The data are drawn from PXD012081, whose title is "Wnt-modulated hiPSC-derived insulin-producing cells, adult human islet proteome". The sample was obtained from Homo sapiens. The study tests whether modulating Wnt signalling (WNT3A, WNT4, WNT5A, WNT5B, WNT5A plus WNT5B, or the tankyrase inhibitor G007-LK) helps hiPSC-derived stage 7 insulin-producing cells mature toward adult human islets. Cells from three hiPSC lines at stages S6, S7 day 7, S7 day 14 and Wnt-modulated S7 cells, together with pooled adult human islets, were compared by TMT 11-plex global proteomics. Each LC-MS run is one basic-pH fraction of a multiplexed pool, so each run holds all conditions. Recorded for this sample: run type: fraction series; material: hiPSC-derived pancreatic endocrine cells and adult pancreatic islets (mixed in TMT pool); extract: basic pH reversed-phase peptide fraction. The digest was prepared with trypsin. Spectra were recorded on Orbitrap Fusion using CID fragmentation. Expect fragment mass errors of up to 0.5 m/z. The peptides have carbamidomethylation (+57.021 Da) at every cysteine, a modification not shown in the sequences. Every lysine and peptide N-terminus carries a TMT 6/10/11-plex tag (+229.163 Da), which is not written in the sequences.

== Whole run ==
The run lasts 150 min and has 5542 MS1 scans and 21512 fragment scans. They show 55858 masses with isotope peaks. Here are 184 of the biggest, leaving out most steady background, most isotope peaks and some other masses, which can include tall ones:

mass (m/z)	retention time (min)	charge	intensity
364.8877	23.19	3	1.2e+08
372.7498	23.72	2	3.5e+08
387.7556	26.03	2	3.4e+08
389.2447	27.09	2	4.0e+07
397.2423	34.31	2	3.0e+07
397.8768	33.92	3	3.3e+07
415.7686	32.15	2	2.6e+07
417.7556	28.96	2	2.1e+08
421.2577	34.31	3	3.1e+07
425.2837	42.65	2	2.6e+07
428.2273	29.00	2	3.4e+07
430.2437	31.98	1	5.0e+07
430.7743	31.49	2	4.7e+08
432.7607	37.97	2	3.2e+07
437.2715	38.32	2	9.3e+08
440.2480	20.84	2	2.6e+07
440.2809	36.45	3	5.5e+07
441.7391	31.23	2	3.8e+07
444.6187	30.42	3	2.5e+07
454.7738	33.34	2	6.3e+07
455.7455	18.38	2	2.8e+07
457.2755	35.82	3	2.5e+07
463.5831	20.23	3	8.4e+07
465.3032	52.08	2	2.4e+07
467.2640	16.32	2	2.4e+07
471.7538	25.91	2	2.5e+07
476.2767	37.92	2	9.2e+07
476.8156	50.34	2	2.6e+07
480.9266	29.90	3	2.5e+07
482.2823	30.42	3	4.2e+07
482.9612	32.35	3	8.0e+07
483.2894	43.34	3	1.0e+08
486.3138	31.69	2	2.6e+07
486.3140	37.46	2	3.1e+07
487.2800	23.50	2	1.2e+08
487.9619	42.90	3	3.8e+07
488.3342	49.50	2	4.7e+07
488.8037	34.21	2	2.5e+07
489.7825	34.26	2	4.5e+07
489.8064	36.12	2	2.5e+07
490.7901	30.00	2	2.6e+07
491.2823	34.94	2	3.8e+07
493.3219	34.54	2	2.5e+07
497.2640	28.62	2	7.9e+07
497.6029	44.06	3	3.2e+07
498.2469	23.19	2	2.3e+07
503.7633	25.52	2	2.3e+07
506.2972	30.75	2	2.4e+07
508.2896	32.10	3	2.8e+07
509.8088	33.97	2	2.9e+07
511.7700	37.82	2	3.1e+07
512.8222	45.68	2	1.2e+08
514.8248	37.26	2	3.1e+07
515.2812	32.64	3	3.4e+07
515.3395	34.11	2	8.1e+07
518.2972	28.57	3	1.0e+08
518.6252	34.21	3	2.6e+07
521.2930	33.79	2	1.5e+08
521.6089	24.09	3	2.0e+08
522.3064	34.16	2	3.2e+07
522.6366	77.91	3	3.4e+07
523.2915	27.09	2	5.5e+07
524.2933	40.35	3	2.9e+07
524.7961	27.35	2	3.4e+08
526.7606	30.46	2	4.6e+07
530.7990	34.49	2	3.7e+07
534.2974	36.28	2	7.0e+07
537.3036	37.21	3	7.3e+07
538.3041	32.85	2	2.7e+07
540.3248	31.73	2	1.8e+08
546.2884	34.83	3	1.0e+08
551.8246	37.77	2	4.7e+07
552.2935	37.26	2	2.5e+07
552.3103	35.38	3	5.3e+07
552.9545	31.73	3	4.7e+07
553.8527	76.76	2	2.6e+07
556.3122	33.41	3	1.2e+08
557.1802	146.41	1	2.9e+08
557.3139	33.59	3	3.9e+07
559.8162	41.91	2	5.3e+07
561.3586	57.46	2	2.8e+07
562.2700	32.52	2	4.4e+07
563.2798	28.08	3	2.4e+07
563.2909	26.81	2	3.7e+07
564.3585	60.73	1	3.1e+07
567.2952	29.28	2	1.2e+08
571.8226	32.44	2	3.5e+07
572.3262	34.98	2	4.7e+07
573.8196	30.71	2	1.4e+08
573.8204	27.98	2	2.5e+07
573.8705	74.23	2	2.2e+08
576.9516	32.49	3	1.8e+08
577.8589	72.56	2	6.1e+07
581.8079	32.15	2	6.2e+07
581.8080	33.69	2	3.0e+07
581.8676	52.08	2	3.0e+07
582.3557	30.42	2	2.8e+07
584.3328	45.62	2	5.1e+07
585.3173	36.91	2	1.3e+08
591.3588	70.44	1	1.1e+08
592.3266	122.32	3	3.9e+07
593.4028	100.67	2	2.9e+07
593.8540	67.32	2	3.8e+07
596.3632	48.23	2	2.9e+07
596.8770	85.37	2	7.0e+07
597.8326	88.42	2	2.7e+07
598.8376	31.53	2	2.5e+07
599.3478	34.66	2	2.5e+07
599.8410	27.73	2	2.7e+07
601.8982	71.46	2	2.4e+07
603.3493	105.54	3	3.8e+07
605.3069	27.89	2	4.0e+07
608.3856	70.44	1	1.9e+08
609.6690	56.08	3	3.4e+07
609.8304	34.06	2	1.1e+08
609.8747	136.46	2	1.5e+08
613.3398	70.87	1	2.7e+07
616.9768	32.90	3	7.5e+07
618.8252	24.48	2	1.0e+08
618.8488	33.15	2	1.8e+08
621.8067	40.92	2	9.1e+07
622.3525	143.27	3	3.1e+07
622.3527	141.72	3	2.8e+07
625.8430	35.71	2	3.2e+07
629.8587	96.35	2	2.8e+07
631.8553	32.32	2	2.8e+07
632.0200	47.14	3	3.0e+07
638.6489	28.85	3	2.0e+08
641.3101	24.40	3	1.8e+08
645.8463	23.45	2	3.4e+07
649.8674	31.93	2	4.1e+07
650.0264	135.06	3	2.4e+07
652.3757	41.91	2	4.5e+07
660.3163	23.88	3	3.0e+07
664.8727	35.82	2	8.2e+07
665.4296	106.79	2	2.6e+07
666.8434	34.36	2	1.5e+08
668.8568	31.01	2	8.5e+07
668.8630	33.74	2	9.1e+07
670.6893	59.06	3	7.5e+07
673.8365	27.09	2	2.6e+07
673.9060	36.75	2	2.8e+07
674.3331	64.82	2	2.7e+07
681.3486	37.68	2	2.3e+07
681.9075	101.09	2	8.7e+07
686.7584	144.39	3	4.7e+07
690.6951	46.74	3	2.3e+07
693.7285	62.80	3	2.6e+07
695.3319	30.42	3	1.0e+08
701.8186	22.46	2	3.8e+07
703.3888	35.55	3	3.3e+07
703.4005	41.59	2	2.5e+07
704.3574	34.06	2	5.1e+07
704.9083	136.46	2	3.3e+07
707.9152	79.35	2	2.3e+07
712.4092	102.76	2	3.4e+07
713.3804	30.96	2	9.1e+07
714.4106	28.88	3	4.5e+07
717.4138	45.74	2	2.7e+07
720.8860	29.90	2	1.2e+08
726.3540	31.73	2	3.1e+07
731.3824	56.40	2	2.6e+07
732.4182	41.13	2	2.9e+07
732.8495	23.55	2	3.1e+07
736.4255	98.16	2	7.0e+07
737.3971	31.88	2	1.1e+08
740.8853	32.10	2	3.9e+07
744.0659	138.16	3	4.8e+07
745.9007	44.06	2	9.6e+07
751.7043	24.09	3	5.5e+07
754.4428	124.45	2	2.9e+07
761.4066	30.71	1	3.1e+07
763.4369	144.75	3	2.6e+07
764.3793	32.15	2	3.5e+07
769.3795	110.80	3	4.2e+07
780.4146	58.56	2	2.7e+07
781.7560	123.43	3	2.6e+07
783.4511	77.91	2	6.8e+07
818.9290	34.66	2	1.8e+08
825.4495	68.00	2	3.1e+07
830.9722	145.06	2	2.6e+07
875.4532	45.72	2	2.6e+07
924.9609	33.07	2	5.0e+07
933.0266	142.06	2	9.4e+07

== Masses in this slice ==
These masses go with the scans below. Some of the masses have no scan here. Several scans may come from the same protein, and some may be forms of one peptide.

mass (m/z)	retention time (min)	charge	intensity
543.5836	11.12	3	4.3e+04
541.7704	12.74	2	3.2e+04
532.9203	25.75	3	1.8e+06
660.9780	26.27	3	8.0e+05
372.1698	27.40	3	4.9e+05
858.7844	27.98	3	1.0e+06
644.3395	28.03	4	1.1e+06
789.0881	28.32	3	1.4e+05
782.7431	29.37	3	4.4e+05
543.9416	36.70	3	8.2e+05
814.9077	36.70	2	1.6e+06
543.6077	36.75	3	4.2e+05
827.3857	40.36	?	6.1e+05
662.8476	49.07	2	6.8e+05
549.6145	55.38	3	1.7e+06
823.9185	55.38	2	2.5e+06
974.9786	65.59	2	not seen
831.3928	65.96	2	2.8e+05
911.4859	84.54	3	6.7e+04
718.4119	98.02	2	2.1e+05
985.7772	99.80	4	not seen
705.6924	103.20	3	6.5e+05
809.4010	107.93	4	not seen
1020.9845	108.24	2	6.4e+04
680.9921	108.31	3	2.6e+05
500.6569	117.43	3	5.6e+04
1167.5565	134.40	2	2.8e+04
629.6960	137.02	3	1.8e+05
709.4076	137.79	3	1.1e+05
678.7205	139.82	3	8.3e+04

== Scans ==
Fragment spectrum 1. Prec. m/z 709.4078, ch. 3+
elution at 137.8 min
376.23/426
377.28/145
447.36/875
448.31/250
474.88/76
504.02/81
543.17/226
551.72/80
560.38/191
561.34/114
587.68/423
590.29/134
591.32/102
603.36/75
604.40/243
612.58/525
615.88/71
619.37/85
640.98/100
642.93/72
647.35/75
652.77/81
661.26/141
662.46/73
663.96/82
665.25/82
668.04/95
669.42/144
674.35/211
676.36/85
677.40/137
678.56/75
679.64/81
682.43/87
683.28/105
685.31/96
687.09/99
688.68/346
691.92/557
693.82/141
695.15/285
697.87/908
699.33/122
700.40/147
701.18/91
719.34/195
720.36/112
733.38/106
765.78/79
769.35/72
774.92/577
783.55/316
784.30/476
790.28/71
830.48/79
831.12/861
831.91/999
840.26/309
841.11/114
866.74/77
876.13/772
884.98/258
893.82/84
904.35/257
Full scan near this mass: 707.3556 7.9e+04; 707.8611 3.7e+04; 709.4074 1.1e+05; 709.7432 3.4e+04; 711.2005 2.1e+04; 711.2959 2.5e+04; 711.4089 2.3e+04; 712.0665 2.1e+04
Possible peptides:
- YLRAAIQEYDNIAK	60%
- TLFQPQTGAYQTLAK selected as M+1	20%
Different peptides fit this precursor.
Protein: Cadherin-23 (CDH23, Q9H251), if the peptide is right
Annotated peaks for the leading candidate:
| m/z | ion |
|---|---|
| 376.23 | y1 |
| 377.28 | y1 13C |
| 447.36 | y2 |
| 448.31 | y2 13C |
| 560.38 | y3 |
| 587.68 | b8^2 |
| 669.42 | b9^2 |
| 674.35 | y4 |
| 697.87 | y10^2 |
| 733.38 | b4 or y11^2 |
| 784.30 | b11^2 |
| 840.26 | b12^2 |
| 876.13 | b13^2 |

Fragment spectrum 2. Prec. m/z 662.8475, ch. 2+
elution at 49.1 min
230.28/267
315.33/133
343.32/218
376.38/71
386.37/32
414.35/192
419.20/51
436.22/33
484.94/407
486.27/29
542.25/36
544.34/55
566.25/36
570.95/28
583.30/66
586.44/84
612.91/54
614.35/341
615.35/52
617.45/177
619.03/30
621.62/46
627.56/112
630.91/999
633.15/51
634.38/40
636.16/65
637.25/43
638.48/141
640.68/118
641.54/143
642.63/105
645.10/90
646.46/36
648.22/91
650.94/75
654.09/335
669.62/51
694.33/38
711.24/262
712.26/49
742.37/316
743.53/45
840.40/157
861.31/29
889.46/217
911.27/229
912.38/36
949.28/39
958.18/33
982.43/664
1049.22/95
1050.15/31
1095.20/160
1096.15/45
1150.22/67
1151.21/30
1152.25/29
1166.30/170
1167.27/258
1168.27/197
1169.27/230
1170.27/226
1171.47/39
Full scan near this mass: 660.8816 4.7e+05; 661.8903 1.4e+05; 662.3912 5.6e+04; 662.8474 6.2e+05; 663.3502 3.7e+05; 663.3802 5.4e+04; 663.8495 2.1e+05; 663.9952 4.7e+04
Possible peptides:
- LAAEQFCTR	99%
Protein: Dedicator of cytokinesis protein 6 (DOCK6, Q96HP0)
Annotated peaks:
| m/z | ion |
|---|---|
| 315.33 | a1 |
| 343.32 | b1 |
| 386.37 | a2 |
| 414.35 | b2 |
| 419.20 | y3-NH3 |
| 436.22 | y3 |
| 566.25 | y4-NH3 |
| 583.30 | y4 |
| 586.44 | a4 |
| 614.35 | b4 |
| 615.35 | b4 13C |
| 654.09 | parent-H2O^2 |
| 694.33 | y5-NH3 |
| 711.24 | y5 |
| 712.26 | y5 13C |
| 742.37 | b5 |
| 743.53 | b5 13C |
| 840.40 | y6 |
| 889.46 | b6 |
| 911.27 | y7 |
| 912.38 | y7 13C |
| 982.43 | y8 |

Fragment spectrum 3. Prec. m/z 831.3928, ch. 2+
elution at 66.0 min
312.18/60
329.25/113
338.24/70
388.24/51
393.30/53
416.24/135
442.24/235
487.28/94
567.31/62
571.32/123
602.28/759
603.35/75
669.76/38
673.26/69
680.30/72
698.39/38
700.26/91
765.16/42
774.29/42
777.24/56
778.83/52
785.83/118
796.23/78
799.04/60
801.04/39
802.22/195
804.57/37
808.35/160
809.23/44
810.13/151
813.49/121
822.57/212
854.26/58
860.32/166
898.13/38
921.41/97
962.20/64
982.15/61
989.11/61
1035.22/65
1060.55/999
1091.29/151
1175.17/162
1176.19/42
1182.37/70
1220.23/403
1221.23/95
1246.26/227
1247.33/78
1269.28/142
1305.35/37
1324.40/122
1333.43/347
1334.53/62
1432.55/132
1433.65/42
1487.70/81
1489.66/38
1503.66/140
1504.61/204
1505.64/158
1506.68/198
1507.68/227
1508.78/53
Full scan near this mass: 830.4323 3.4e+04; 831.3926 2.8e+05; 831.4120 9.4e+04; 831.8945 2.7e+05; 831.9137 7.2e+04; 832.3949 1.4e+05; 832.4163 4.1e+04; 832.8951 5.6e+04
Possible peptides:
- WADAECEEIPGR	99%
Protein: Tumor necrosis factor receptor superfamily member 16 (NGFR, P08138)
Annotated peaks:
| m/z | ion |
|---|---|
| 312.18 | y3-NH3 |
| 329.25 | y3 |
| 388.24 | a1 |
| 416.24 | b1 |
| 442.24 | y4 |
| 487.28 | b2 |
| 571.32 | y5 |
| 602.28 | b3 |
| 603.35 | b3 13C |
| 673.26 | b4 |
| 700.26 | y6 |
| 774.29 | a5 |
| 802.22 | b5 |
| 822.57 | parent-H2O^2 |
| 860.32 | y7 |
| 962.20 | b6 |
| 1060.55 | y9 |
| 1091.29 | b7 |
| 1175.17 | y10 |
| 1176.19 | y10 13C |
| 1220.23 | b8 |
| 1221.23 | b8 13C |
| 1246.26 | y11 |
| 1247.33 | y11 13C |
| 1333.43 | b9 |
| 1334.53 | b9 13C |
| 1487.70 | b11 |

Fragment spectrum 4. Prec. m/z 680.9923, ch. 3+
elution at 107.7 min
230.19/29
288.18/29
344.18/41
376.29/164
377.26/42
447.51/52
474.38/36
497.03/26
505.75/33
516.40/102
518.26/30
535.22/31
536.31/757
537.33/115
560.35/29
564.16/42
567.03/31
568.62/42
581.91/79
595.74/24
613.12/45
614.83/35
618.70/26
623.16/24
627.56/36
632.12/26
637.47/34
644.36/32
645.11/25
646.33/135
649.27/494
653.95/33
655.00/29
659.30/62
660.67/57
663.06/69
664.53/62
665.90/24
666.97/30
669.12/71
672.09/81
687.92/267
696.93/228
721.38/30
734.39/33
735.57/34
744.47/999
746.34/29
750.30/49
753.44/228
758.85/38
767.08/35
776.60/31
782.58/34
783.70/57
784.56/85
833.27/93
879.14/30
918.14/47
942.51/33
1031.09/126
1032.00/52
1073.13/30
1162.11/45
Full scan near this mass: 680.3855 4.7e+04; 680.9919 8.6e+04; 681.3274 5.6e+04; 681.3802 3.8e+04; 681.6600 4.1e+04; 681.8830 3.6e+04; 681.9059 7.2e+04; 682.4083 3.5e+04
Possible peptides:
- NDDDNDIMETLCK	99%
Protein: Secreted frizzled-related protein 2 (SFRP2, Q96HF1)
Annotated peaks:
| m/z | ion |
|---|---|
| 344.18 | b1 |
| 376.29 | y1 |
| 377.26 | y1 13C |
| 505.75 | y6^2 |
| 516.40 | b7^2 |
| 536.31 | y2 |
| 537.33 | y2 13C |
| 646.33 | b9^2 |
| 649.27 | y3 |
| 672.09 | b4-NH3 |
| 687.92 | b10-H2O^2 |
| 696.93 | b10^2 |
| 734.39 | y10^2 |
| 744.47 | b11-H2O^2 |
| 750.30 | y4 |
| 753.44 | b11^2 |
| 833.27 | b12^2 |
| 918.14 | b6 |
| 1031.09 | b7 |
| 1032.00 | b7 13C |

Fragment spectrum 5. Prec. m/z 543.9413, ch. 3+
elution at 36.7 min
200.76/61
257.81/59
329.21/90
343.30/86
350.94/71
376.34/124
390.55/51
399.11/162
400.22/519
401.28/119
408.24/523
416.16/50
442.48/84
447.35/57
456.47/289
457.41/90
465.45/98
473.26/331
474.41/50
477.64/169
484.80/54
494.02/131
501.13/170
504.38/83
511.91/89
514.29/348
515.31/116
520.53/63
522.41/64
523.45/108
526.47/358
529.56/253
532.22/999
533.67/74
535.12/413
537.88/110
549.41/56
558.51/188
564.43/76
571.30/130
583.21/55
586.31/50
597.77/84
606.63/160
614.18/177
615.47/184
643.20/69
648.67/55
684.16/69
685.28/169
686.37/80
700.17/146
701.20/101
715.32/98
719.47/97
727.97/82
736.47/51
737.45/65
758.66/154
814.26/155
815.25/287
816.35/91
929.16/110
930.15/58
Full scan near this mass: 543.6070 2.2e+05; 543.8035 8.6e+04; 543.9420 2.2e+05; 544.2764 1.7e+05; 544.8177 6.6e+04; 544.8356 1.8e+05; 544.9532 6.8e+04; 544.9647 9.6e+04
Possible peptides:
- LLDNEDGENPQR selected as M+1	99%
Protein: Mediator of RNA polymerase II transcription subunit 12 (MED12, Q93074)
Annotated peaks:
| m/z | ion |
|---|---|
| 200.76 | y3^2 |
| 257.81 | y4^2 |
| 343.30 | b1 or b4^2 |
| 400.22 | y3 |
| 401.28 | y3 13C |
| 408.24 | y7^2 |
| 465.45 | b6^2 |
| 484.80 | b7-H2O^2 |
| 494.02 | b7^2 |
| 514.29 | y4 |
| 515.31 | y4 13C |
| 529.56 | y9^2 |
| 537.88 | parent-H2O^3 |
| 549.41 | b8-H2O^2 |
| 558.51 | b8^2 |
| 571.30 | b3 |
| 615.47 | b9^2 |
| 643.20 | y5 |
| 685.28 | b4 |
| 686.37 | b4 13C |
| 700.17 | y6 |
| 727.97 | b11^2 |
| 814.26 | b5 |
| 815.25 | y7 |
| 816.35 | y7 13C |

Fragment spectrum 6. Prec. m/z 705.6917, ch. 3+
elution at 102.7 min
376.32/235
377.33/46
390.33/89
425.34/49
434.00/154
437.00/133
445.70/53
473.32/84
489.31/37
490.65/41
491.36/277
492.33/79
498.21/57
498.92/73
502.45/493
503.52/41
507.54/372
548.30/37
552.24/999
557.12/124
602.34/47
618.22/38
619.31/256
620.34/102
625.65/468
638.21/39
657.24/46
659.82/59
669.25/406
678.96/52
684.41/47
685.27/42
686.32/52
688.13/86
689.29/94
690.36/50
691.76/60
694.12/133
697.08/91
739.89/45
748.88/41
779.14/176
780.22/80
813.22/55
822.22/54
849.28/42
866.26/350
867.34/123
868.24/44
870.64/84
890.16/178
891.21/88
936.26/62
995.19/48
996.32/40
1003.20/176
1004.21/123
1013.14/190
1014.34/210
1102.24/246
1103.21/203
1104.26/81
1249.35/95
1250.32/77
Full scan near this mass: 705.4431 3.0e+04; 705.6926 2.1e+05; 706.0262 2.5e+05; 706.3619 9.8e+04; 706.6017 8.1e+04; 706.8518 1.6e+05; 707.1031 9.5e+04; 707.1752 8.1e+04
Possible peptides:
- VCEAGSGLVFSCQDK	99%
Protein: Tumor necrosis factor receptor superfamily member 16 (NGFR, P08138)
Annotated peaks:
| m/z | ion |
|---|---|
| 445.70 | b7^2 |
| 502.45 | b8^2 |
| 507.54 | y6^2 |
| 552.24 | b9^2 |
| 557.12 | y7^2 |
| 618.22 | b3 |
| 619.31 | y3 |
| 620.34 | y3 13C |
| 625.65 | b10^2 |
| 669.25 | b11^2 |
| 689.29 | b4 |
| 690.36 | b4 13C |
| 779.14 | y4 |
| 780.22 | y4 13C |
| 866.26 | y5 |
| 867.34 | y5 13C |
| 870.64 | b14^2 |
| 890.16 | b7 |
| 891.21 | b7 13C |
| 995.19 | y6-H2O |
| 1003.20 | b8 |
| 1004.21 | b8 13C |
| 1013.14 | y6 |
| 1102.24 | b9 |
| 1103.21 | b9 13C |
| 1249.35 | b10 |
| 1250.32 | b10 13C |

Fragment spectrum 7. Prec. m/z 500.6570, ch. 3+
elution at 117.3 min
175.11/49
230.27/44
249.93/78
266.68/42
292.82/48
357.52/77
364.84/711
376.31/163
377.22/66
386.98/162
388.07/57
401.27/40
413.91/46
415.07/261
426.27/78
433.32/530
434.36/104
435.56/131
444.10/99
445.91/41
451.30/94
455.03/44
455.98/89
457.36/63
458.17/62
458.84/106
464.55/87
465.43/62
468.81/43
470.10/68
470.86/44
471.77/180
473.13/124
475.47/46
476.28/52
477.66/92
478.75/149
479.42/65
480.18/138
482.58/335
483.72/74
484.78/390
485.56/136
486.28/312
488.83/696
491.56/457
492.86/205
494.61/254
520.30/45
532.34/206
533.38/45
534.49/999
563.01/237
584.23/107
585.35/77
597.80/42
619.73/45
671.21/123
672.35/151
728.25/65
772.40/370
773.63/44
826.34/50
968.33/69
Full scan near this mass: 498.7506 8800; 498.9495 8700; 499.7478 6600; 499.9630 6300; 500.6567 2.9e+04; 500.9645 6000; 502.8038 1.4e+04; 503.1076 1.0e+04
Possible peptides:
- LNTITPVVGK	99%
Protein: Chromodomain-helicase-DNA-binding protein 8 (CHD8, Q9HCK8)
Annotated peaks:
| m/z | ion |
|---|---|
| 266.68 | y3^2 |
| 364.84 | y5^2 |
| 376.31 | y1 |
| 386.98 | b5^2 |
| 415.07 | y6^2 or y2-H2O |
| 433.32 | y2 |
| 434.36 | y2 13C |
| 435.56 | b6^2 |
| 457.36 | b2 |
| 471.77 | y7^2 |
| 484.78 | b7^2 |
| 494.61 | parent-H2O^3 |
| 532.34 | y3 |
| 533.38 | y3 13C |
| 534.49 | b8^2 |
| 563.01 | b9^2 |
| 671.21 | b4 |
| 772.40 | b5 |

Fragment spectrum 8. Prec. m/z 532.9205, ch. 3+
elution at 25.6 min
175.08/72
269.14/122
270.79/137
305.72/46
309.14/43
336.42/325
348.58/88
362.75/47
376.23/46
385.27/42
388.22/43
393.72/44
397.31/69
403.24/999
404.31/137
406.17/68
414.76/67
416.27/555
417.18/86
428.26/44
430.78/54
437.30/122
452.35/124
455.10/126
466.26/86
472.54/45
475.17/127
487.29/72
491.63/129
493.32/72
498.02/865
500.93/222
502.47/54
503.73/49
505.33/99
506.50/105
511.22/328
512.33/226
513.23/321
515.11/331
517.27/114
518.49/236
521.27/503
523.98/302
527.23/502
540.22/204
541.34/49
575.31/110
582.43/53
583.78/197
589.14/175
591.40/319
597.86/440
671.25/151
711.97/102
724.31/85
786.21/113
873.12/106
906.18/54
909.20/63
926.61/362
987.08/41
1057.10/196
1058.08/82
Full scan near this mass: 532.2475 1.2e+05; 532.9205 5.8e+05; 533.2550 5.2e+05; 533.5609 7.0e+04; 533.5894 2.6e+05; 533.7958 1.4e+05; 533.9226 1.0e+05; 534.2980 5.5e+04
Possible peptides:
- GEPPNSDMHPMR	99%
Protein: Serine/threonine-protein kinase 26 (STK26, Q9P289)
Annotated peaks:
| m/z | ion |
|---|---|
| 175.08 | y1 |
| 270.79 | y4^2 |
| 336.42 | y5^2 |
| 388.22 | a2 |
| 393.72 | y6^2 |
| 397.31 | b6-H2O^2 |
| 403.24 | y3 |
| 404.31 | y3 13C |
| 406.17 | b6^2 |
| 416.27 | b2 |
| 417.18 | b2 13C |
| 428.26 | y7-H2O^2 |
| 437.30 | y7^2 |
| 513.23 | b3 |
| 527.23 | parent-H2O^3 |
| 540.22 | y4 |
| 541.34 | y4 13C |
| 591.40 | y10^2 |
| 597.86 | b9^2 |
| 671.25 | y5 |
| 711.97 | b11^2 |
| 724.31 | b5 |
| 786.21 | y6 |
| 873.12 | y7 |
| 926.61 | b7 |

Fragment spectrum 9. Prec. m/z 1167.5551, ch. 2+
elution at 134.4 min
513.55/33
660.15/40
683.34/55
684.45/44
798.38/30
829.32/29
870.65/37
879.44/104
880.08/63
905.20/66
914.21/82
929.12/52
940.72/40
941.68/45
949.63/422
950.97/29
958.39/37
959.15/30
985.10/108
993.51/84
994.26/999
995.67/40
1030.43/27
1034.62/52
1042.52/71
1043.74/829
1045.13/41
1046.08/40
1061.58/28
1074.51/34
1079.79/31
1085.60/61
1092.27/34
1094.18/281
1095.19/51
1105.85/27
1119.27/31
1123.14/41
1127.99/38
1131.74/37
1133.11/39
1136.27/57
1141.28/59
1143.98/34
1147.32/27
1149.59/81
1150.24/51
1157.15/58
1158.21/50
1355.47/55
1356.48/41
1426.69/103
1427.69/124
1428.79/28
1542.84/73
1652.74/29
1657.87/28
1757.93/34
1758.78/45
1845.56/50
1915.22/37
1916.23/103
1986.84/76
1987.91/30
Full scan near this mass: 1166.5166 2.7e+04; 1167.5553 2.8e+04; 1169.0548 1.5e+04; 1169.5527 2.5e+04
Possible peptides:
- LGLGIDEDDPTADDTSAAVTE	90%
Protein: Heat shock protein HSP 90-alpha (HSP90AA1, P07900)
Annotated peaks:
| m/z | ion |
|---|---|
| 660.15 | y7-H2O |
| 683.34 | b5 |
| 798.38 | b6 |
| 1042.52 | b8 |
| 1355.47 | b11 |
| 1356.48 | b11 13C |
| 1426.69 | b12 |
| 1757.93 | b15 |
| 1758.78 | b15 13C |
| 1986.84 | b18 |
| 1987.91 | b18 13C |

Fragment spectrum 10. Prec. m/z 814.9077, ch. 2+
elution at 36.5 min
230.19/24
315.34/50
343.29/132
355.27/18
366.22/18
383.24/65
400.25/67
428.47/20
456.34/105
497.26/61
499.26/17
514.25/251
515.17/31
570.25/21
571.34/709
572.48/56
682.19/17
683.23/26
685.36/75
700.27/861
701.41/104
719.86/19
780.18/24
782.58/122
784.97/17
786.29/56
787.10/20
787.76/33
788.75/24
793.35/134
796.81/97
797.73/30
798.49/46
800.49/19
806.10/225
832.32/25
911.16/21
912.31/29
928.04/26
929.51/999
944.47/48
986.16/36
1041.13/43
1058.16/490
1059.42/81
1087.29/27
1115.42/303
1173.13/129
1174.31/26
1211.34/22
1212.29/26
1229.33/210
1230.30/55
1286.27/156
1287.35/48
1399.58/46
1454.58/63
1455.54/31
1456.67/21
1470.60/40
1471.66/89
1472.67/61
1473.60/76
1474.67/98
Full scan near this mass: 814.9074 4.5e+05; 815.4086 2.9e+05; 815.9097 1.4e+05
Possible peptides:
- LLDNEDGENPQR	99%
Protein: Mediator of RNA polymerase II transcription subunit 12 (MED12, Q93074)
Annotated peaks:
| m/z | ion |
|---|---|
| 315.34 | a1 |
| 343.29 | b1 |
| 383.24 | y3-NH3 |
| 400.25 | y3 |
| 428.47 | a2 |
| 456.34 | b2 |
| 497.26 | y4-NH3 |
| 514.25 | y4 |
| 515.17 | y4 13C |
| 571.34 | b3 |
| 572.48 | b3 13C |
| 682.19 | y6-H2O |
| 683.23 | y6-NH3 |
| 685.36 | b4 |
| 700.27 | y6 |
| 701.41 | y6 13C |
| 786.29 | a5 |
| 806.10 | parent-H2O^2 |
| 912.31 | b6-NH3 |
| 929.51 | b6 |
| 944.47 | y8 |
| 1058.16 | y9 |
| 1115.42 | b8 |
| 1173.13 | y10 |
| 1174.31 | y10 13C |
| 1229.33 | b9 |
| 1230.30 | b9 13C |
| 1286.27 | y11 |
| 1287.35 | y11 13C |
| 1454.58 | b11 |
| 1455.54 | b11 13C |

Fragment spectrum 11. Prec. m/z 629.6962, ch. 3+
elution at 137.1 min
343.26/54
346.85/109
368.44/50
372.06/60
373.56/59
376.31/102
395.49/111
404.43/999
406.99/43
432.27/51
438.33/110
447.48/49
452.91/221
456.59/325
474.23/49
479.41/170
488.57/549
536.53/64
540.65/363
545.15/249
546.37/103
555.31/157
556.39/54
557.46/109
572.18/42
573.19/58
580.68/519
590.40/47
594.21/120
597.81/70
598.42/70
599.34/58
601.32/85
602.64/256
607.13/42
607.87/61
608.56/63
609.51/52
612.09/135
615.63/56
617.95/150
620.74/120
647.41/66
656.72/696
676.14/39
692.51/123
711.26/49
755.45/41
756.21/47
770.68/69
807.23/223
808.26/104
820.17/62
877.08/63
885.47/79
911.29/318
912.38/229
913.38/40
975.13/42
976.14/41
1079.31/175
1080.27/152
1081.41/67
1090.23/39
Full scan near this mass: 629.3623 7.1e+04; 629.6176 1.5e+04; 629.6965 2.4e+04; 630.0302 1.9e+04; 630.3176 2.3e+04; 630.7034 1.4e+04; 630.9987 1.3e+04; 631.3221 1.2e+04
Possible peptides: unknown

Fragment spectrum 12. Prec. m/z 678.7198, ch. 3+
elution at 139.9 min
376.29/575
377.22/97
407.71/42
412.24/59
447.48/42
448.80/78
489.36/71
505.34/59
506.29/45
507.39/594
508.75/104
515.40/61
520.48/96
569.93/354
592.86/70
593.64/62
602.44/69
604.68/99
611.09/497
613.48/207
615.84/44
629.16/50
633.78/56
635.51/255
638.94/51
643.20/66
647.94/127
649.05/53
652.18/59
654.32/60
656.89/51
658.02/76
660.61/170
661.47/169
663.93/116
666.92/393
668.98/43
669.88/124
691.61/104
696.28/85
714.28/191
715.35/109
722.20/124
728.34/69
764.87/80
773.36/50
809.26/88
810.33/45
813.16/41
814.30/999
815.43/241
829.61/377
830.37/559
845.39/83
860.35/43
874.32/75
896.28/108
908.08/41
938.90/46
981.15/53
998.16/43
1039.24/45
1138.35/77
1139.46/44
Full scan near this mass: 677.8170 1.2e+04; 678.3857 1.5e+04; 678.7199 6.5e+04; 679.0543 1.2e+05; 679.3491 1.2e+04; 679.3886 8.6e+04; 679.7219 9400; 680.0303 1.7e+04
Possible peptides:
- FQPLVPAGVSSSQMK	99%
Protein: Kinesin-like protein KIF3C (KIF3C, O14782)
Annotated peaks:
| m/z | ion |
|---|---|
| 376.29 | y1 |
| 505.34 | b2 |
| 507.39 | y2 |
| 520.48 | b8^2 |
| 569.93 | b9^2 |
| 611.09 | y10^2 |
| 613.48 | b10^2 |
| 635.51 | y3 |
| 647.94 | b11-H2O^2 |
| 656.89 | b11^2 |
| 660.61 | y11^2 |
| 691.61 | b12-H2O^2 |
| 722.20 | y4 |
| 809.26 | y5 |
| 810.33 | y5 13C |
| 814.30 | b5 |
| 815.43 | b5 13C |
| 829.61 | y14^2 |
| 830.37 | b14^2 |
| 896.28 | y6 |

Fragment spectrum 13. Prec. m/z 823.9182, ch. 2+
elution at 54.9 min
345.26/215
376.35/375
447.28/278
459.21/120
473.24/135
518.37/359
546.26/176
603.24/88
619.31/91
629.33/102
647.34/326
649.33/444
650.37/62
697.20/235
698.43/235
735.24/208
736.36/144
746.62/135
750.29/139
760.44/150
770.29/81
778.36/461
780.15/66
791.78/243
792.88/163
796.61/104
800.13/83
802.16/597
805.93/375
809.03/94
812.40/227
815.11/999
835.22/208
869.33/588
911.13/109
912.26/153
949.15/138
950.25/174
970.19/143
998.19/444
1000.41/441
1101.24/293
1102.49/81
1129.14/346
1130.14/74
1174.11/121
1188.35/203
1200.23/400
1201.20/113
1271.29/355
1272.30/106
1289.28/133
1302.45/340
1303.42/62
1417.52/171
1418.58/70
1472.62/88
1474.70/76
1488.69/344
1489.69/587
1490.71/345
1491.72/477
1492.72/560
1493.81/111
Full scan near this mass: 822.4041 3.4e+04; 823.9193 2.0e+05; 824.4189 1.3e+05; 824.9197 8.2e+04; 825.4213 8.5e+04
Possible peptides:
- DNSTMGYMAAK	99%
Protein: Heat shock protein HSP 90-alpha (HSP90AA1, P07900)
Annotated peaks:
| m/z | ion |
|---|---|
| 345.26 | b1 |
| 376.35 | y1 |
| 447.28 | y2 |
| 459.21 | b2 |
| 518.37 | y3 |
| 546.26 | b3 |
| 619.31 | a4 |
| 629.33 | b4-H2O |
| 647.34 | b4 |
| 649.33 | y4 |
| 650.37 | y4 13C |
| 750.29 | a5 |
| 778.36 | b5 |
| 812.40 | y5 |
| 815.11 | parent-H2O^2 |
| 835.22 | b6 |
| 869.33 | y6 |
| 998.19 | b7 |
| 1000.41 | y7 |
| 1101.24 | y8 or a8 |
| 1129.14 | b8 |
| 1130.14 | b8 13C |
| 1188.35 | y9 |
| 1200.23 | b9 |
| 1201.20 | b9 13C |
| 1271.29 | b10 |
| 1272.30 | b10 13C |
| 1302.45 | y10 |
| 1303.42 | y10 13C |

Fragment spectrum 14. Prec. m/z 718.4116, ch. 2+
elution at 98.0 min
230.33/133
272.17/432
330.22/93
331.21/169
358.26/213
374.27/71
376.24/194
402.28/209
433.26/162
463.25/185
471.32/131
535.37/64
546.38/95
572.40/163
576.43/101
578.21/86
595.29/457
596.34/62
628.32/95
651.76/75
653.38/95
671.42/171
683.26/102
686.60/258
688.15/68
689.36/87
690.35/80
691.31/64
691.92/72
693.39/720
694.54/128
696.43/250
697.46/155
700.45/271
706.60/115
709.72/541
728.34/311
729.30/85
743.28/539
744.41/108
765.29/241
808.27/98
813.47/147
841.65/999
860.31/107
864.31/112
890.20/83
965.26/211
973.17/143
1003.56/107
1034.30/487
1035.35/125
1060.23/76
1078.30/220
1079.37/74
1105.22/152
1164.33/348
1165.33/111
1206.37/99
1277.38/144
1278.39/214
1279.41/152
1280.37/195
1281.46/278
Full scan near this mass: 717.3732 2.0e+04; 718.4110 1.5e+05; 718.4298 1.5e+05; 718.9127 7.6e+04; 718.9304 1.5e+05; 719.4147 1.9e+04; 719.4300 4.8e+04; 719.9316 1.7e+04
Possible peptides:
- TAPEDFLGK	99%
Protein: THO complex subunit 1 (THOC1, Q96FV9)
Annotated peaks:
| m/z | ion |
|---|---|
| 331.21 | b1 |
| 358.26 | y1-H2O |
| 374.27 | a2 |
| 376.24 | y1 |
| 402.28 | b2 |
| 433.26 | y2 |
| 471.32 | a3 |
| 546.38 | y3 |
| 628.32 | b4 |
| 693.39 | y4 |
| 694.54 | y4 13C |
| 709.72 | parent-H2O^2 |
| 743.28 | b5 |
| 744.41 | b5 13C |
| 1003.56 | b7 |

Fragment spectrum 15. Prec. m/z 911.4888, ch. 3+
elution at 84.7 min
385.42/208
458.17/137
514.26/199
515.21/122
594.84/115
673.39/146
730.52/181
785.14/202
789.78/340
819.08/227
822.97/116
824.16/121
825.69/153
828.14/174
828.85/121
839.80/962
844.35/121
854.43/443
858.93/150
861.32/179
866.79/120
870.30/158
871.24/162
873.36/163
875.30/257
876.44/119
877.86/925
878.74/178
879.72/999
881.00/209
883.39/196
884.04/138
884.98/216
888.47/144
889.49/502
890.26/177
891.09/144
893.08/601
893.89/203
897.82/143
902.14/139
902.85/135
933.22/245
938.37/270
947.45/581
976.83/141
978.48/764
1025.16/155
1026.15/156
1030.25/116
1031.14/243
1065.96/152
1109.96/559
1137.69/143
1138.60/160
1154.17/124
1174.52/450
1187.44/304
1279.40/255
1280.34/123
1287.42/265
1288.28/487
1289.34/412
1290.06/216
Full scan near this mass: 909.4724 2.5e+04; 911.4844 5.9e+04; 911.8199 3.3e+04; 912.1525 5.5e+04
Possible peptides:
- EVGSSSSDVSGKESVPVEEPLR	90%
Protein: Calmodulin-regulated spectrin-associated protein 1 (CAMSAP1, Q5T5Y3)
Annotated peaks:
| m/z | ion |
|---|---|
| 385.42 | y3 |
| 458.17 | b2 |
| 514.26 | y4 |
| 785.14 | y12^2 |
| 789.78 | b12^2 |
| 828.85 | y13^2 |
| 839.80 | y7 |
| 854.43 | b13^2 |
| 877.86 | y14^2 |
| 947.45 | b15^2 |
| 978.48 | b8 |
| 1109.96 | y19^2 or b18^2 |
| 1137.69 | y10-NH3 |
| 1174.52 | b19^2 |
| 1187.44 | y21^2 |

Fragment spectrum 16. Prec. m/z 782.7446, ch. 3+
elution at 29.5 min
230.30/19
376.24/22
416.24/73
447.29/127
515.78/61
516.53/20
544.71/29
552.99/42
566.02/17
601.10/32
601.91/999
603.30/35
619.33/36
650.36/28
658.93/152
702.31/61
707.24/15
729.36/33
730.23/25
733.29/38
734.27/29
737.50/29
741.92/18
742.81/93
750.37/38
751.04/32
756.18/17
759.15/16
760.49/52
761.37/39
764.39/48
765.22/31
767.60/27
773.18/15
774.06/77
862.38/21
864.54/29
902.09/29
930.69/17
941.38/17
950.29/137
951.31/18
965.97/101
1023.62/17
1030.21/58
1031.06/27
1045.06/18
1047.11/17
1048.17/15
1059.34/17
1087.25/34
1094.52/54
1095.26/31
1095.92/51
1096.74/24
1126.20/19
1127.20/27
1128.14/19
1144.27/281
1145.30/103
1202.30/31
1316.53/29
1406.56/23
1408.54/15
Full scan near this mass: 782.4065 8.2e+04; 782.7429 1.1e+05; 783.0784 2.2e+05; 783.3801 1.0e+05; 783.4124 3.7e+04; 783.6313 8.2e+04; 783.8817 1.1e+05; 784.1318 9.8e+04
Possible peptides:
- ADAGKEGN(deam)NPAENGDAK	55%
- ADAGKEGNN(deam)PAENGDAK	20%
These differ only in where the modification sits.
Protein: Non-histone chromosomal protein HMG-17 (HMGN2, P05204), if the peptide is right
Annotated peaks for the leading candidate:
| m/z | ion |
|---|---|
| 376.24 | y1 |
| 416.24 | b2 |
| 447.29 | y2 |
| 601.10 | y4-H2O |
| 601.91 | b8^2 |
| 619.33 | y4 |
| 658.93 | b9^2 or y11^2 |
| 733.29 | y5 |
| 742.81 | b11^2 |
| 862.38 | y6 |
| 864.54 | b13^2 |
| 902.09 | y13^2 |
| 950.29 | b15^2 |
| 965.97 | y15^2 |
| 1087.25 | b7 |
| 1144.27 | y9 |
| 1145.30 | y9 13C |
| 1202.30 | b8 |

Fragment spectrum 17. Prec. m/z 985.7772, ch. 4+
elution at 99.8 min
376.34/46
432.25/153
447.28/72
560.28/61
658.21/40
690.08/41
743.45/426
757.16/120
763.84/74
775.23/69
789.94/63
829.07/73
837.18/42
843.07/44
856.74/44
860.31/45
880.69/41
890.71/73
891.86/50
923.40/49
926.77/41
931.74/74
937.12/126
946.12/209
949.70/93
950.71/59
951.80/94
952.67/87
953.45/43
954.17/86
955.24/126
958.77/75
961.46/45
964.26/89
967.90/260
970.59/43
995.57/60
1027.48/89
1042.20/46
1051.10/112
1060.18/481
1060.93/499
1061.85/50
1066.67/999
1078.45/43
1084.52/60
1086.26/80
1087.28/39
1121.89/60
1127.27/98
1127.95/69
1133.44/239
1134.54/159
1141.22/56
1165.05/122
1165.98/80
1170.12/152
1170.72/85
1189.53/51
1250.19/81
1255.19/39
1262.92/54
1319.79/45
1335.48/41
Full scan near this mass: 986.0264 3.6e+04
Possible peptides:
- SDPVDPDKEPEKEDVSASGPSPEATQLAK	99%
Protein: Msx2-interacting protein (SPEN, Q96T58)
Annotated peaks:
| m/z | ion |
|---|---|
| 376.34 | y1 |
| 432.25 | b2 |
| 447.28 | y2 |
| 560.28 | y3 |
| 743.45 | b5 |
| 757.16 | b14^3 |
| 949.70 | y17-H2O^2 |
| 955.24 | b7 |
| 958.77 | y17^2 |
| 1066.67 | y24^3 |
| 1170.72 | y27^3 |
| 1250.19 | y20^2 |

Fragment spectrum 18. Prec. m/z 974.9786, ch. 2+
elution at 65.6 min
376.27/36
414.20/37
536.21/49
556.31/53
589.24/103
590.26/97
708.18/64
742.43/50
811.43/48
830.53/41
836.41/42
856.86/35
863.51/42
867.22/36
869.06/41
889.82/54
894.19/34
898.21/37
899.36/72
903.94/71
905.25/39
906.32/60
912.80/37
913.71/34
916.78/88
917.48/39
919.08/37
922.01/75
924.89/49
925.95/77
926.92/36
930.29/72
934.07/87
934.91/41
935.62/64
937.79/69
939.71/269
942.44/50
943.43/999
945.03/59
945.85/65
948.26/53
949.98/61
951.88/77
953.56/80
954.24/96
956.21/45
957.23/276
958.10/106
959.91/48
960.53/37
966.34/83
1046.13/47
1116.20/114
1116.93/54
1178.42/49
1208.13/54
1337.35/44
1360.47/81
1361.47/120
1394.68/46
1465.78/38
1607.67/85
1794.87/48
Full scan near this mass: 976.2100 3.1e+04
Possible peptides:
- LAAQESSEAEDMSVPR	90%
Protein: WASH complex subunit 2C (WASHC2C, Q9Y4E1)
Annotated peaks:
| m/z | ion |
|---|---|
| 414.20 | b2 |
| 589.24 | y5 |
| 742.43 | b5 |
| 811.43 | b6-H2O |
| 898.21 | b7-H2O |
| 899.36 | b7-NH3 |
| 1116.20 | b9 |
| 1360.47 | b11 |

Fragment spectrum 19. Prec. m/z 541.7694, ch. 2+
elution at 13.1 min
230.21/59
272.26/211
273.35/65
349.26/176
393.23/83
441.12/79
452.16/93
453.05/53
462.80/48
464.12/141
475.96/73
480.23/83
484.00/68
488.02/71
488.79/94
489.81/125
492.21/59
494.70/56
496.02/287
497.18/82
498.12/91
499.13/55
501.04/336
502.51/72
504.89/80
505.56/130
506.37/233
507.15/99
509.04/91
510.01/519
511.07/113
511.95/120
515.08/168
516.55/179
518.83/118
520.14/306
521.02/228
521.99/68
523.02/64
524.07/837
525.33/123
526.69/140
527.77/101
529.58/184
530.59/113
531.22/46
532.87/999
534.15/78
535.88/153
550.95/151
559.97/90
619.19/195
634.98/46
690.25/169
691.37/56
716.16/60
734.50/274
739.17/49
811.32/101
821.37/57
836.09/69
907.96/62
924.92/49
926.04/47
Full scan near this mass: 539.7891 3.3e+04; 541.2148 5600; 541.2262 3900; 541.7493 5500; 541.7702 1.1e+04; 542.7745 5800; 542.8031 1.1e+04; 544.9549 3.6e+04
Possible peptides:
- YPEDSSR	99%
Protein: Gamma-tubulin complex component 5 (TUBGCP5, Q96RT8)
Annotated peaks:
| m/z | ion |
|---|---|
| 349.26 | y3 |
| 393.23 | b1 |
| 464.12 | y4 |
| 532.87 | parent-H2O^2 |
| 619.19 | b3 |
| 690.25 | y6 |
| 691.37 | y6 13C |
| 716.16 | b4-H2O |
| 821.37 | b5 |

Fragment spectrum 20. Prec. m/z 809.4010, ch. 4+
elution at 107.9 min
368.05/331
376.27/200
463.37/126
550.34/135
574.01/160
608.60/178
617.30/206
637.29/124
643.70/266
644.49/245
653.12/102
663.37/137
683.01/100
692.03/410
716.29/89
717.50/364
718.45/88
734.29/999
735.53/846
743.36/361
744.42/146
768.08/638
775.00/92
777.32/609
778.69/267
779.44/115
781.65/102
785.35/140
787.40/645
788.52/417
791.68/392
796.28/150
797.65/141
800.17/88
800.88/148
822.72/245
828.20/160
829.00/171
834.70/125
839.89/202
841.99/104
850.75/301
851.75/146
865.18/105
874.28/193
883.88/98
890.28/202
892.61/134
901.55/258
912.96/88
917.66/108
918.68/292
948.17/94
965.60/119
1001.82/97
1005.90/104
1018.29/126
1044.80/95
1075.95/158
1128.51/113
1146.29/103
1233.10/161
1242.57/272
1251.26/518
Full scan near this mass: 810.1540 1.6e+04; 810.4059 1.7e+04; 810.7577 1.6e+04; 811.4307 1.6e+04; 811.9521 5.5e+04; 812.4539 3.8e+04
Possible peptides:
- ATIEVFQQSAETGSSSGSTASNMPSSSK	99%
Protein: Mediator of RNA polymerase II transcription subunit 12 (MED12, Q93074)
Annotated peaks:
| m/z | ion |
|---|---|
| 376.27 | y1 |
| 463.37 | y2 |
| 550.34 | y3 |
| 637.29 | y4 |
| 663.37 | y11^2 |
| 692.03 | y12^2 |
| 716.29 | y5-H2O |
| 734.29 | y5 |
| 743.36 | b5 |
| 744.42 | b5 13C |
| 778.69 | y14^2 |
| 822.72 | y15^2 |
| 839.89 | b14^2 |
| 850.75 | y16^2 |
| 890.28 | b6 |
| 901.55 | y17^2 |
| 1044.80 | y20^2 |
| 1128.51 | b21^2 or b8-H2O |
| 1251.26 | b23^2 |

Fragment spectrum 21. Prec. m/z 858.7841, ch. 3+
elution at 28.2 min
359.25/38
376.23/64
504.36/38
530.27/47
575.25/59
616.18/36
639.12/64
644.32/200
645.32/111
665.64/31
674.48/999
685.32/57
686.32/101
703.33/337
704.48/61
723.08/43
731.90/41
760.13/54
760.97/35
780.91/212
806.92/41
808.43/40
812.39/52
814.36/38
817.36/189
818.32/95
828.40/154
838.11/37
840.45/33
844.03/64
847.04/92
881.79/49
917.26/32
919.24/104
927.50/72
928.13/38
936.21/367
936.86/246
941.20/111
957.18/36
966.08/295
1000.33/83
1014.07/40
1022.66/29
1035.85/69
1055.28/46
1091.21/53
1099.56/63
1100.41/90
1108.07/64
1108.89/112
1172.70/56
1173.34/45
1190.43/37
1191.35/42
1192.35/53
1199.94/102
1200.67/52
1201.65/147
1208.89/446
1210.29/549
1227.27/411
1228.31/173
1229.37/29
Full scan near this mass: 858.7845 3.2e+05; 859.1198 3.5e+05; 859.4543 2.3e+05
Possible peptides:
- EGNNPAENGDAKTDQAQK	99%
Protein: Non-histone chromosomal protein HMG-17 (HMGN2, P05204)
Annotated peaks:
| m/z | ion |
|---|---|
| 376.23 | y1 |
| 504.36 | y2 |
| 530.27 | b3 |
| 575.25 | y3 |
| 644.32 | b4 or y14^3 |
| 674.48 | y8^2 |
| 685.32 | y4-H2O |
| 686.32 | y4-NH3 |
| 703.33 | y4 |
| 704.48 | y4 13C |
| 731.90 | y9^2 |
| 812.39 | b6 |
| 817.36 | y11^2 |
| 828.40 | b12^2 |
| 881.79 | y12^2 |
| 917.26 | y13^2 |
| 919.24 | y6 |
| 936.21 | b14^2 |
| 941.20 | b7 |
| 966.08 | y14^2 |
| 1000.33 | b15^2 |
| 1035.85 | b16^2 |
| 1055.28 | b8 |
| 1100.41 | b17^2 |
| 1108.89 | y17^2 |
| 1227.27 | b10 |
| 1228.31 | b10 13C |

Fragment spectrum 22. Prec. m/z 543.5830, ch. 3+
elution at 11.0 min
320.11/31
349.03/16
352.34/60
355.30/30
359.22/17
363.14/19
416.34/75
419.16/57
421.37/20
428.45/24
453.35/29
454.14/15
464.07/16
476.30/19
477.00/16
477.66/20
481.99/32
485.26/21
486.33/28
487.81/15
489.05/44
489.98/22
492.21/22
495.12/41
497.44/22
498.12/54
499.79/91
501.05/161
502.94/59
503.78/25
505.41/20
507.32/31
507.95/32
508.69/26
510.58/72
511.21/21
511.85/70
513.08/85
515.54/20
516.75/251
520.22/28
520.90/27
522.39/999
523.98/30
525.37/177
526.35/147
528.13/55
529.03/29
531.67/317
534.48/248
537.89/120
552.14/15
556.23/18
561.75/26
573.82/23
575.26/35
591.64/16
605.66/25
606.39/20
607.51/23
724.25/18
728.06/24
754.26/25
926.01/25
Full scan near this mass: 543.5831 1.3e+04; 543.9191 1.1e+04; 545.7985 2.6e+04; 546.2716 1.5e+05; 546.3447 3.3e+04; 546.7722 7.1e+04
Against scan 8, the neutral mass is about 31.99 Da heavier. The peaks in common include that scan's b2 and b3. Shifted by that mass, divided by the ion's charge: that scan's y7^2 to 453.35.
Possible peptides:
- GEPPNSDM(ox)HPM(ox)R	99%
Protein: Serine/threonine-protein kinase 26 (STK26, Q9P289)
Annotated peaks:
| m/z | ion |
|---|---|
| 416.34 | b2 |
| 419.16 | y3 |
| 453.35 | y7^2 |
| 485.26 | a3 |
| 501.05 | y8-H2O^2 |
| 513.08 | b3 |

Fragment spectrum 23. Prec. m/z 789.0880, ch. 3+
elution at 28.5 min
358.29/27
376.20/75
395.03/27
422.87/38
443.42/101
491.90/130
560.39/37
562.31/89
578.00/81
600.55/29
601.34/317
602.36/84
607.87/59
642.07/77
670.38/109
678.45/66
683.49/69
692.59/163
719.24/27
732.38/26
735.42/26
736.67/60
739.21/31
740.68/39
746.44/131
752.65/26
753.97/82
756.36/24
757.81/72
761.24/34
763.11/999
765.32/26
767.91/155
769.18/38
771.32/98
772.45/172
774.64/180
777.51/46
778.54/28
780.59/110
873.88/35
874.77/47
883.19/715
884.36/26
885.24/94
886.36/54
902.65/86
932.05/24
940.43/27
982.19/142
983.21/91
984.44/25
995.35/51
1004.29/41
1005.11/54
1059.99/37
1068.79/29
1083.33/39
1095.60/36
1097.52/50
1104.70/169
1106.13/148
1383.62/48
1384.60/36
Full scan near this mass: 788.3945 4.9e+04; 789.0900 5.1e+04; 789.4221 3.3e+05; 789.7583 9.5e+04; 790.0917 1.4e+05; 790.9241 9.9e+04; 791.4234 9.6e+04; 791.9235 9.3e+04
Possible peptides:
- QGAN(deam)SRPVNQTPPPEGEK	95%
Protein: Tumor necrosis factor receptor superfamily member 16 (NGFR, P08138)
Annotated peaks:
| m/z | ion |
|---|---|
| 376.20 | y1 |
| 443.42 | y6^2 |
| 491.90 | y7^2 |
| 562.31 | y3 |
| 578.00 | b9^2 |
| 601.34 | b4 |
| 602.36 | b4 13C |
| 642.07 | b10^2 |
| 670.38 | b5-H2O or y17^3 |
| 692.59 | b11^2 |
| 771.32 | y5-NH3 |
| 780.59 | b13-H2O^2 |
| 883.19 | y14^2 |
| 885.24 | y6 |
| 886.36 | y6 13C |
| 902.65 | b15^2 |
| 940.43 | y15^2 |
| 982.19 | y7 |
| 983.21 | y7 13C |
| 1383.62 | b11 |
| 1384.60 | b11 13C |

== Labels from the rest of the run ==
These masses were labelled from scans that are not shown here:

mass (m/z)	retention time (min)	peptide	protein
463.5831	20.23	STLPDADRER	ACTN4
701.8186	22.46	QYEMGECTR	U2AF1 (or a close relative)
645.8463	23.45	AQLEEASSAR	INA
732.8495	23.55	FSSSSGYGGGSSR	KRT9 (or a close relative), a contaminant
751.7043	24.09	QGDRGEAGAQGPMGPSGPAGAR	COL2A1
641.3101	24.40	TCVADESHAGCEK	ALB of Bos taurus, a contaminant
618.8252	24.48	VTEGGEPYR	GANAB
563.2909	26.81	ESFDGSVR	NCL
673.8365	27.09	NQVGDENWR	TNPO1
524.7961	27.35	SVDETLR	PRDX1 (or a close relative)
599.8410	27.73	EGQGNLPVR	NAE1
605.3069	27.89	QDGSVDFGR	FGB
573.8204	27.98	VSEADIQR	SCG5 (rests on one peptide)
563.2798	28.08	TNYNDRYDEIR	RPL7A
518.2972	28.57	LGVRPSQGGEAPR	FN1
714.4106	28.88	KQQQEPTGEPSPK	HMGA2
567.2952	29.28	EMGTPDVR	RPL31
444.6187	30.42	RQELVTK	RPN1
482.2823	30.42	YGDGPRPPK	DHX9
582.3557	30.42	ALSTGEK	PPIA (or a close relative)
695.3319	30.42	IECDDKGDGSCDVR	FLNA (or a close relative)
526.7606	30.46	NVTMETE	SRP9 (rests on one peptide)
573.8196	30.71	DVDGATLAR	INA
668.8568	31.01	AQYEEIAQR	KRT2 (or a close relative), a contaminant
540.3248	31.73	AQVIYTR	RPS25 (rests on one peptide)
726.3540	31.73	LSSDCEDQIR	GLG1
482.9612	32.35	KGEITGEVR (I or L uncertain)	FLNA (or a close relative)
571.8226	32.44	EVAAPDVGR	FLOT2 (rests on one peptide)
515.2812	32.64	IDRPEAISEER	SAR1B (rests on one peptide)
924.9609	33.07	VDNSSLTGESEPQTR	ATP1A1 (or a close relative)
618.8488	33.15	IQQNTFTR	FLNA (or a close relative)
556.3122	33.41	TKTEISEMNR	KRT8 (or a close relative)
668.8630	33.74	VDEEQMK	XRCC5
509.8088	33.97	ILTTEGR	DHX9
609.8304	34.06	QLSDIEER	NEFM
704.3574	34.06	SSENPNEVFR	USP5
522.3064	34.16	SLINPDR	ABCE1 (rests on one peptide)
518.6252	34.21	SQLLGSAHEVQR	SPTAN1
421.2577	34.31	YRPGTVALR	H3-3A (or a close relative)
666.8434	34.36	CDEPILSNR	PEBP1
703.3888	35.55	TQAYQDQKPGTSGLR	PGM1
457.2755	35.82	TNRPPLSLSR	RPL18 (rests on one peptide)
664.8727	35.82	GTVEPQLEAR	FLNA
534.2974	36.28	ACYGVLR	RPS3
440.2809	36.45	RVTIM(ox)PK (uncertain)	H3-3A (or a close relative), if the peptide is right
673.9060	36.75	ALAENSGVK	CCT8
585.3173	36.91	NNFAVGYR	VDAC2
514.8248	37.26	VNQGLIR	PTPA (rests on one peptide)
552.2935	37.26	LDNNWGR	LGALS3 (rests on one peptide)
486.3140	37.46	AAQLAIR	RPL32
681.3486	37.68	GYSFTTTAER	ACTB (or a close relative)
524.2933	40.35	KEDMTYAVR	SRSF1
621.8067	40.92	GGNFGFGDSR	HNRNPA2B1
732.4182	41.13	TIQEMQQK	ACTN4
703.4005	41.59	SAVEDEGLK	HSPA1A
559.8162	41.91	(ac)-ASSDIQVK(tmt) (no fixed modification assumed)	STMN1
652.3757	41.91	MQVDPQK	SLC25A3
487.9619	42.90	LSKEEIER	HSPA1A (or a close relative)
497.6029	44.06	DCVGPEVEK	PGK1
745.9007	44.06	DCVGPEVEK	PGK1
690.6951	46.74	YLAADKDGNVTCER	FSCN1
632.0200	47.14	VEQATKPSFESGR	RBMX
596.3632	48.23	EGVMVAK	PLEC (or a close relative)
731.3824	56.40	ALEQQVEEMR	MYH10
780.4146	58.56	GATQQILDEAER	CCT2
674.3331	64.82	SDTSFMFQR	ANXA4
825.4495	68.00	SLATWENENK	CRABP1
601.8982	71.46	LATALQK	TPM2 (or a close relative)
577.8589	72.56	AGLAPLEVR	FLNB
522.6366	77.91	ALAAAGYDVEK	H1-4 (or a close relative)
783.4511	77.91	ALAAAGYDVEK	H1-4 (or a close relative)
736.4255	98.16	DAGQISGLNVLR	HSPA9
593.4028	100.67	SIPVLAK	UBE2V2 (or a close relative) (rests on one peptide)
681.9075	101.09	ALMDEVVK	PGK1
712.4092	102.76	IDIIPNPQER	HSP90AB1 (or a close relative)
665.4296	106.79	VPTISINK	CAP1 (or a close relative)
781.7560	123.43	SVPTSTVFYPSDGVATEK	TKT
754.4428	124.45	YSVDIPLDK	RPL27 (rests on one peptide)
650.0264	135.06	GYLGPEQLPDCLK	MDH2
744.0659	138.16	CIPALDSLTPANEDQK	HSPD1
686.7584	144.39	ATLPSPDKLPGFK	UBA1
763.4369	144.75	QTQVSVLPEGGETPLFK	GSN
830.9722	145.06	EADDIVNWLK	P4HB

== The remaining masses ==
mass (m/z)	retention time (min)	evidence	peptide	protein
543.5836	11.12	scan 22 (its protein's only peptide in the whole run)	GEPPNSDM(ox)HPM(ox)R	STK26 (rests on one peptide)
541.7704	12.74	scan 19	YPEDSSR	TUBGCP5
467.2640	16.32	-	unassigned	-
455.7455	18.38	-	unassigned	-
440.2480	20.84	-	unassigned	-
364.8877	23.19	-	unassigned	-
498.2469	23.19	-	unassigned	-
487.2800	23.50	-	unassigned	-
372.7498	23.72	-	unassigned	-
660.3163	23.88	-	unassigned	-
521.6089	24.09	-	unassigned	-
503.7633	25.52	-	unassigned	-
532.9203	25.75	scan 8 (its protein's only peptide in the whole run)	GEPPNSDMHPMR	STK26 (rests on one peptide)
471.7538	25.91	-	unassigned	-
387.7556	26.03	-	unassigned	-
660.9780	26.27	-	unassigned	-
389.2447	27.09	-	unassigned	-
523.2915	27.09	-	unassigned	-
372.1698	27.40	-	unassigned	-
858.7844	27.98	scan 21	EGNNPAENGDAKTDQAQK	HMGN2
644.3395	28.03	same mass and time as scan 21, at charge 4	EGNNPAENGDAKTDQAQK	HMGN2
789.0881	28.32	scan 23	QGAN(deam)SRPVNQTPPPEGEK	NGFR
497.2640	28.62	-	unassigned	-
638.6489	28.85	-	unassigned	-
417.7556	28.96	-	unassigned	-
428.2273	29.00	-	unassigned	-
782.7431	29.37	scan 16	ADAGKEGN(deam)NPAENGDAK (uncertain)	HMGN2, if the peptide is right
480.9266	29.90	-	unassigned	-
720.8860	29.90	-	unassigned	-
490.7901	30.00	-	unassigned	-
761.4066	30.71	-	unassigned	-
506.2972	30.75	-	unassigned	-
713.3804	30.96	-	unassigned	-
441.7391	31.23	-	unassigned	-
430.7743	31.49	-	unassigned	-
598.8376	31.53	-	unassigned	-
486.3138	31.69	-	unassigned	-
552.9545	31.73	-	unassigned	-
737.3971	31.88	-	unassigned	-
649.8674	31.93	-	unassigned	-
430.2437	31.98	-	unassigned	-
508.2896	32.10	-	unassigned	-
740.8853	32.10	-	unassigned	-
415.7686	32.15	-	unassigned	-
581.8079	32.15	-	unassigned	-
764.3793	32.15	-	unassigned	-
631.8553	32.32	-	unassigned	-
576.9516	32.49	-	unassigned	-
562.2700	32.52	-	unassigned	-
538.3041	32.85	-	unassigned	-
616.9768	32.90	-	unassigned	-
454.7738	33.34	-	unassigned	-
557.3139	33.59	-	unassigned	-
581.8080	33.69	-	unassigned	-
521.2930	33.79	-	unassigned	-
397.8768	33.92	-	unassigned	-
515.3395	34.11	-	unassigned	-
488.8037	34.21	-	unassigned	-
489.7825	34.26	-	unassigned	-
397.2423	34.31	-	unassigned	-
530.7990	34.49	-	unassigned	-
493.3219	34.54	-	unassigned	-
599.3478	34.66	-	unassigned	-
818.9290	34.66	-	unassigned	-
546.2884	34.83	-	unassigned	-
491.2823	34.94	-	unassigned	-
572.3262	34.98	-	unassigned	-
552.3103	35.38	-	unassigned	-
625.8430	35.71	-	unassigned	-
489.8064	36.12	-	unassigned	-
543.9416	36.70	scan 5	LLDNEDGENPQR selected as M+1	MED12
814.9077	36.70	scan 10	LLDNEDGENPQR	MED12
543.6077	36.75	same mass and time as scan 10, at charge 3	LLDNEDGENPQR	MED12
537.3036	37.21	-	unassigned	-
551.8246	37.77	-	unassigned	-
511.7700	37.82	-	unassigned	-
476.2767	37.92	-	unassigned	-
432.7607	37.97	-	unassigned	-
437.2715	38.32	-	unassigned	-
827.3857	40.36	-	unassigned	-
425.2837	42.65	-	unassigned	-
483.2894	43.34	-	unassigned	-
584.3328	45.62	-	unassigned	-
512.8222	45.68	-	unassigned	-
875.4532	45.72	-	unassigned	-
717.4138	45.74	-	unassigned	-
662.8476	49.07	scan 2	LAAEQFCTR	DOCK6
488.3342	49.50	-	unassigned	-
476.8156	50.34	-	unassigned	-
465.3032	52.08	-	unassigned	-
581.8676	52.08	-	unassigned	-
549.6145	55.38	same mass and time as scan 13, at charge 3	DNSTMGYMAAK	HSP90AA1
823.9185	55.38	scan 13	DNSTMGYMAAK	HSP90AA1
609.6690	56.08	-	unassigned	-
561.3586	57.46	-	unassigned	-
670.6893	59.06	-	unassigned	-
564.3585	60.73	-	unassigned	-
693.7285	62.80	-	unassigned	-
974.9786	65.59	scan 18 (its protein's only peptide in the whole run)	LAAQESSEAEDMSVPR	WASHC2C (rests on one peptide)
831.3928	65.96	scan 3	WADAECEEIPGR	NGFR
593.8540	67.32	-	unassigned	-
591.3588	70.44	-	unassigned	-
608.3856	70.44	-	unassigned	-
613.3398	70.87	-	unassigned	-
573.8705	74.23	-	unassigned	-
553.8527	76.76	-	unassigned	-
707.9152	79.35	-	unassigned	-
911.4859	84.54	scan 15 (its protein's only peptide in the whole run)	EVGSSSSDVSGKESVPVEEPLR	CAMSAP1 (rests on one peptide)
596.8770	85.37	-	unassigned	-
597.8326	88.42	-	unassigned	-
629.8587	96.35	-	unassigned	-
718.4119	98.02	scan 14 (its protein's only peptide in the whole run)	TAPEDFLGK	THOC1 (rests on one peptide)
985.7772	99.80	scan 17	SDPVDPDKEPEKEDVSASGPSPEATQLAK	SPEN
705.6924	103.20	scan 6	VCEAGSGLVFSCQDK	NGFR
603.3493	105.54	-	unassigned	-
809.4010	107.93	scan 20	ATIEVFQQSAETGSSSGSTASNMPSSSK	MED12
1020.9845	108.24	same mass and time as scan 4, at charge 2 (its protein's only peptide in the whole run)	NDDDNDIMETLCK	SFRP2 (rests on one peptide)
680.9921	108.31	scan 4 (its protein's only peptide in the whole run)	NDDDNDIMETLCK	SFRP2 (rests on one peptide)
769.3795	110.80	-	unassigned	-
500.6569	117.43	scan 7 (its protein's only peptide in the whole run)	LNTITPVVGK	CHD8 (rests on one peptide)
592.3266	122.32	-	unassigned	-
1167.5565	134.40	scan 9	LGLGIDEDDPTADDTSAAVTE	HSP90AA1
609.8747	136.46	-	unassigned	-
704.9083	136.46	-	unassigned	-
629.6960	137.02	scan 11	unassigned	-
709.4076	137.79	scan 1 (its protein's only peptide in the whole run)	YLRAAIQEYDNIAK (uncertain)	CDH23, if the peptide is right (rests on one peptide)
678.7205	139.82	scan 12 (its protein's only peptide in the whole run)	FQPLVPAGVSSSQMK	KIF3C (rests on one peptide)
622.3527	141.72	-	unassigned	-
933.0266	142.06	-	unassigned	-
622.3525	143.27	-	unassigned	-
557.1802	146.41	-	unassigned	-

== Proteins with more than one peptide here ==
- Scans 3, 6 and 23: 3 peptides of Tumor necrosis factor receptor superfamily member 16 (NGFR, P08138). These scans cover residues 127-141, 183-194 and 283-300 of its 427 residues.
- Scans 5, 10 and 20: 2 peptides of Mediator of RNA polymerase II transcription subunit 12 (MED12, Q93074). These scans cover residues 1330-1341 and 1385-1412 of its 2177 residues.
- Scans 9 and 13: 2 peptides of Heat shock protein HSP 90-alpha (HSP90AA1, P07900). These scans cover residues 621-631 and 694-714 of its 732 residues.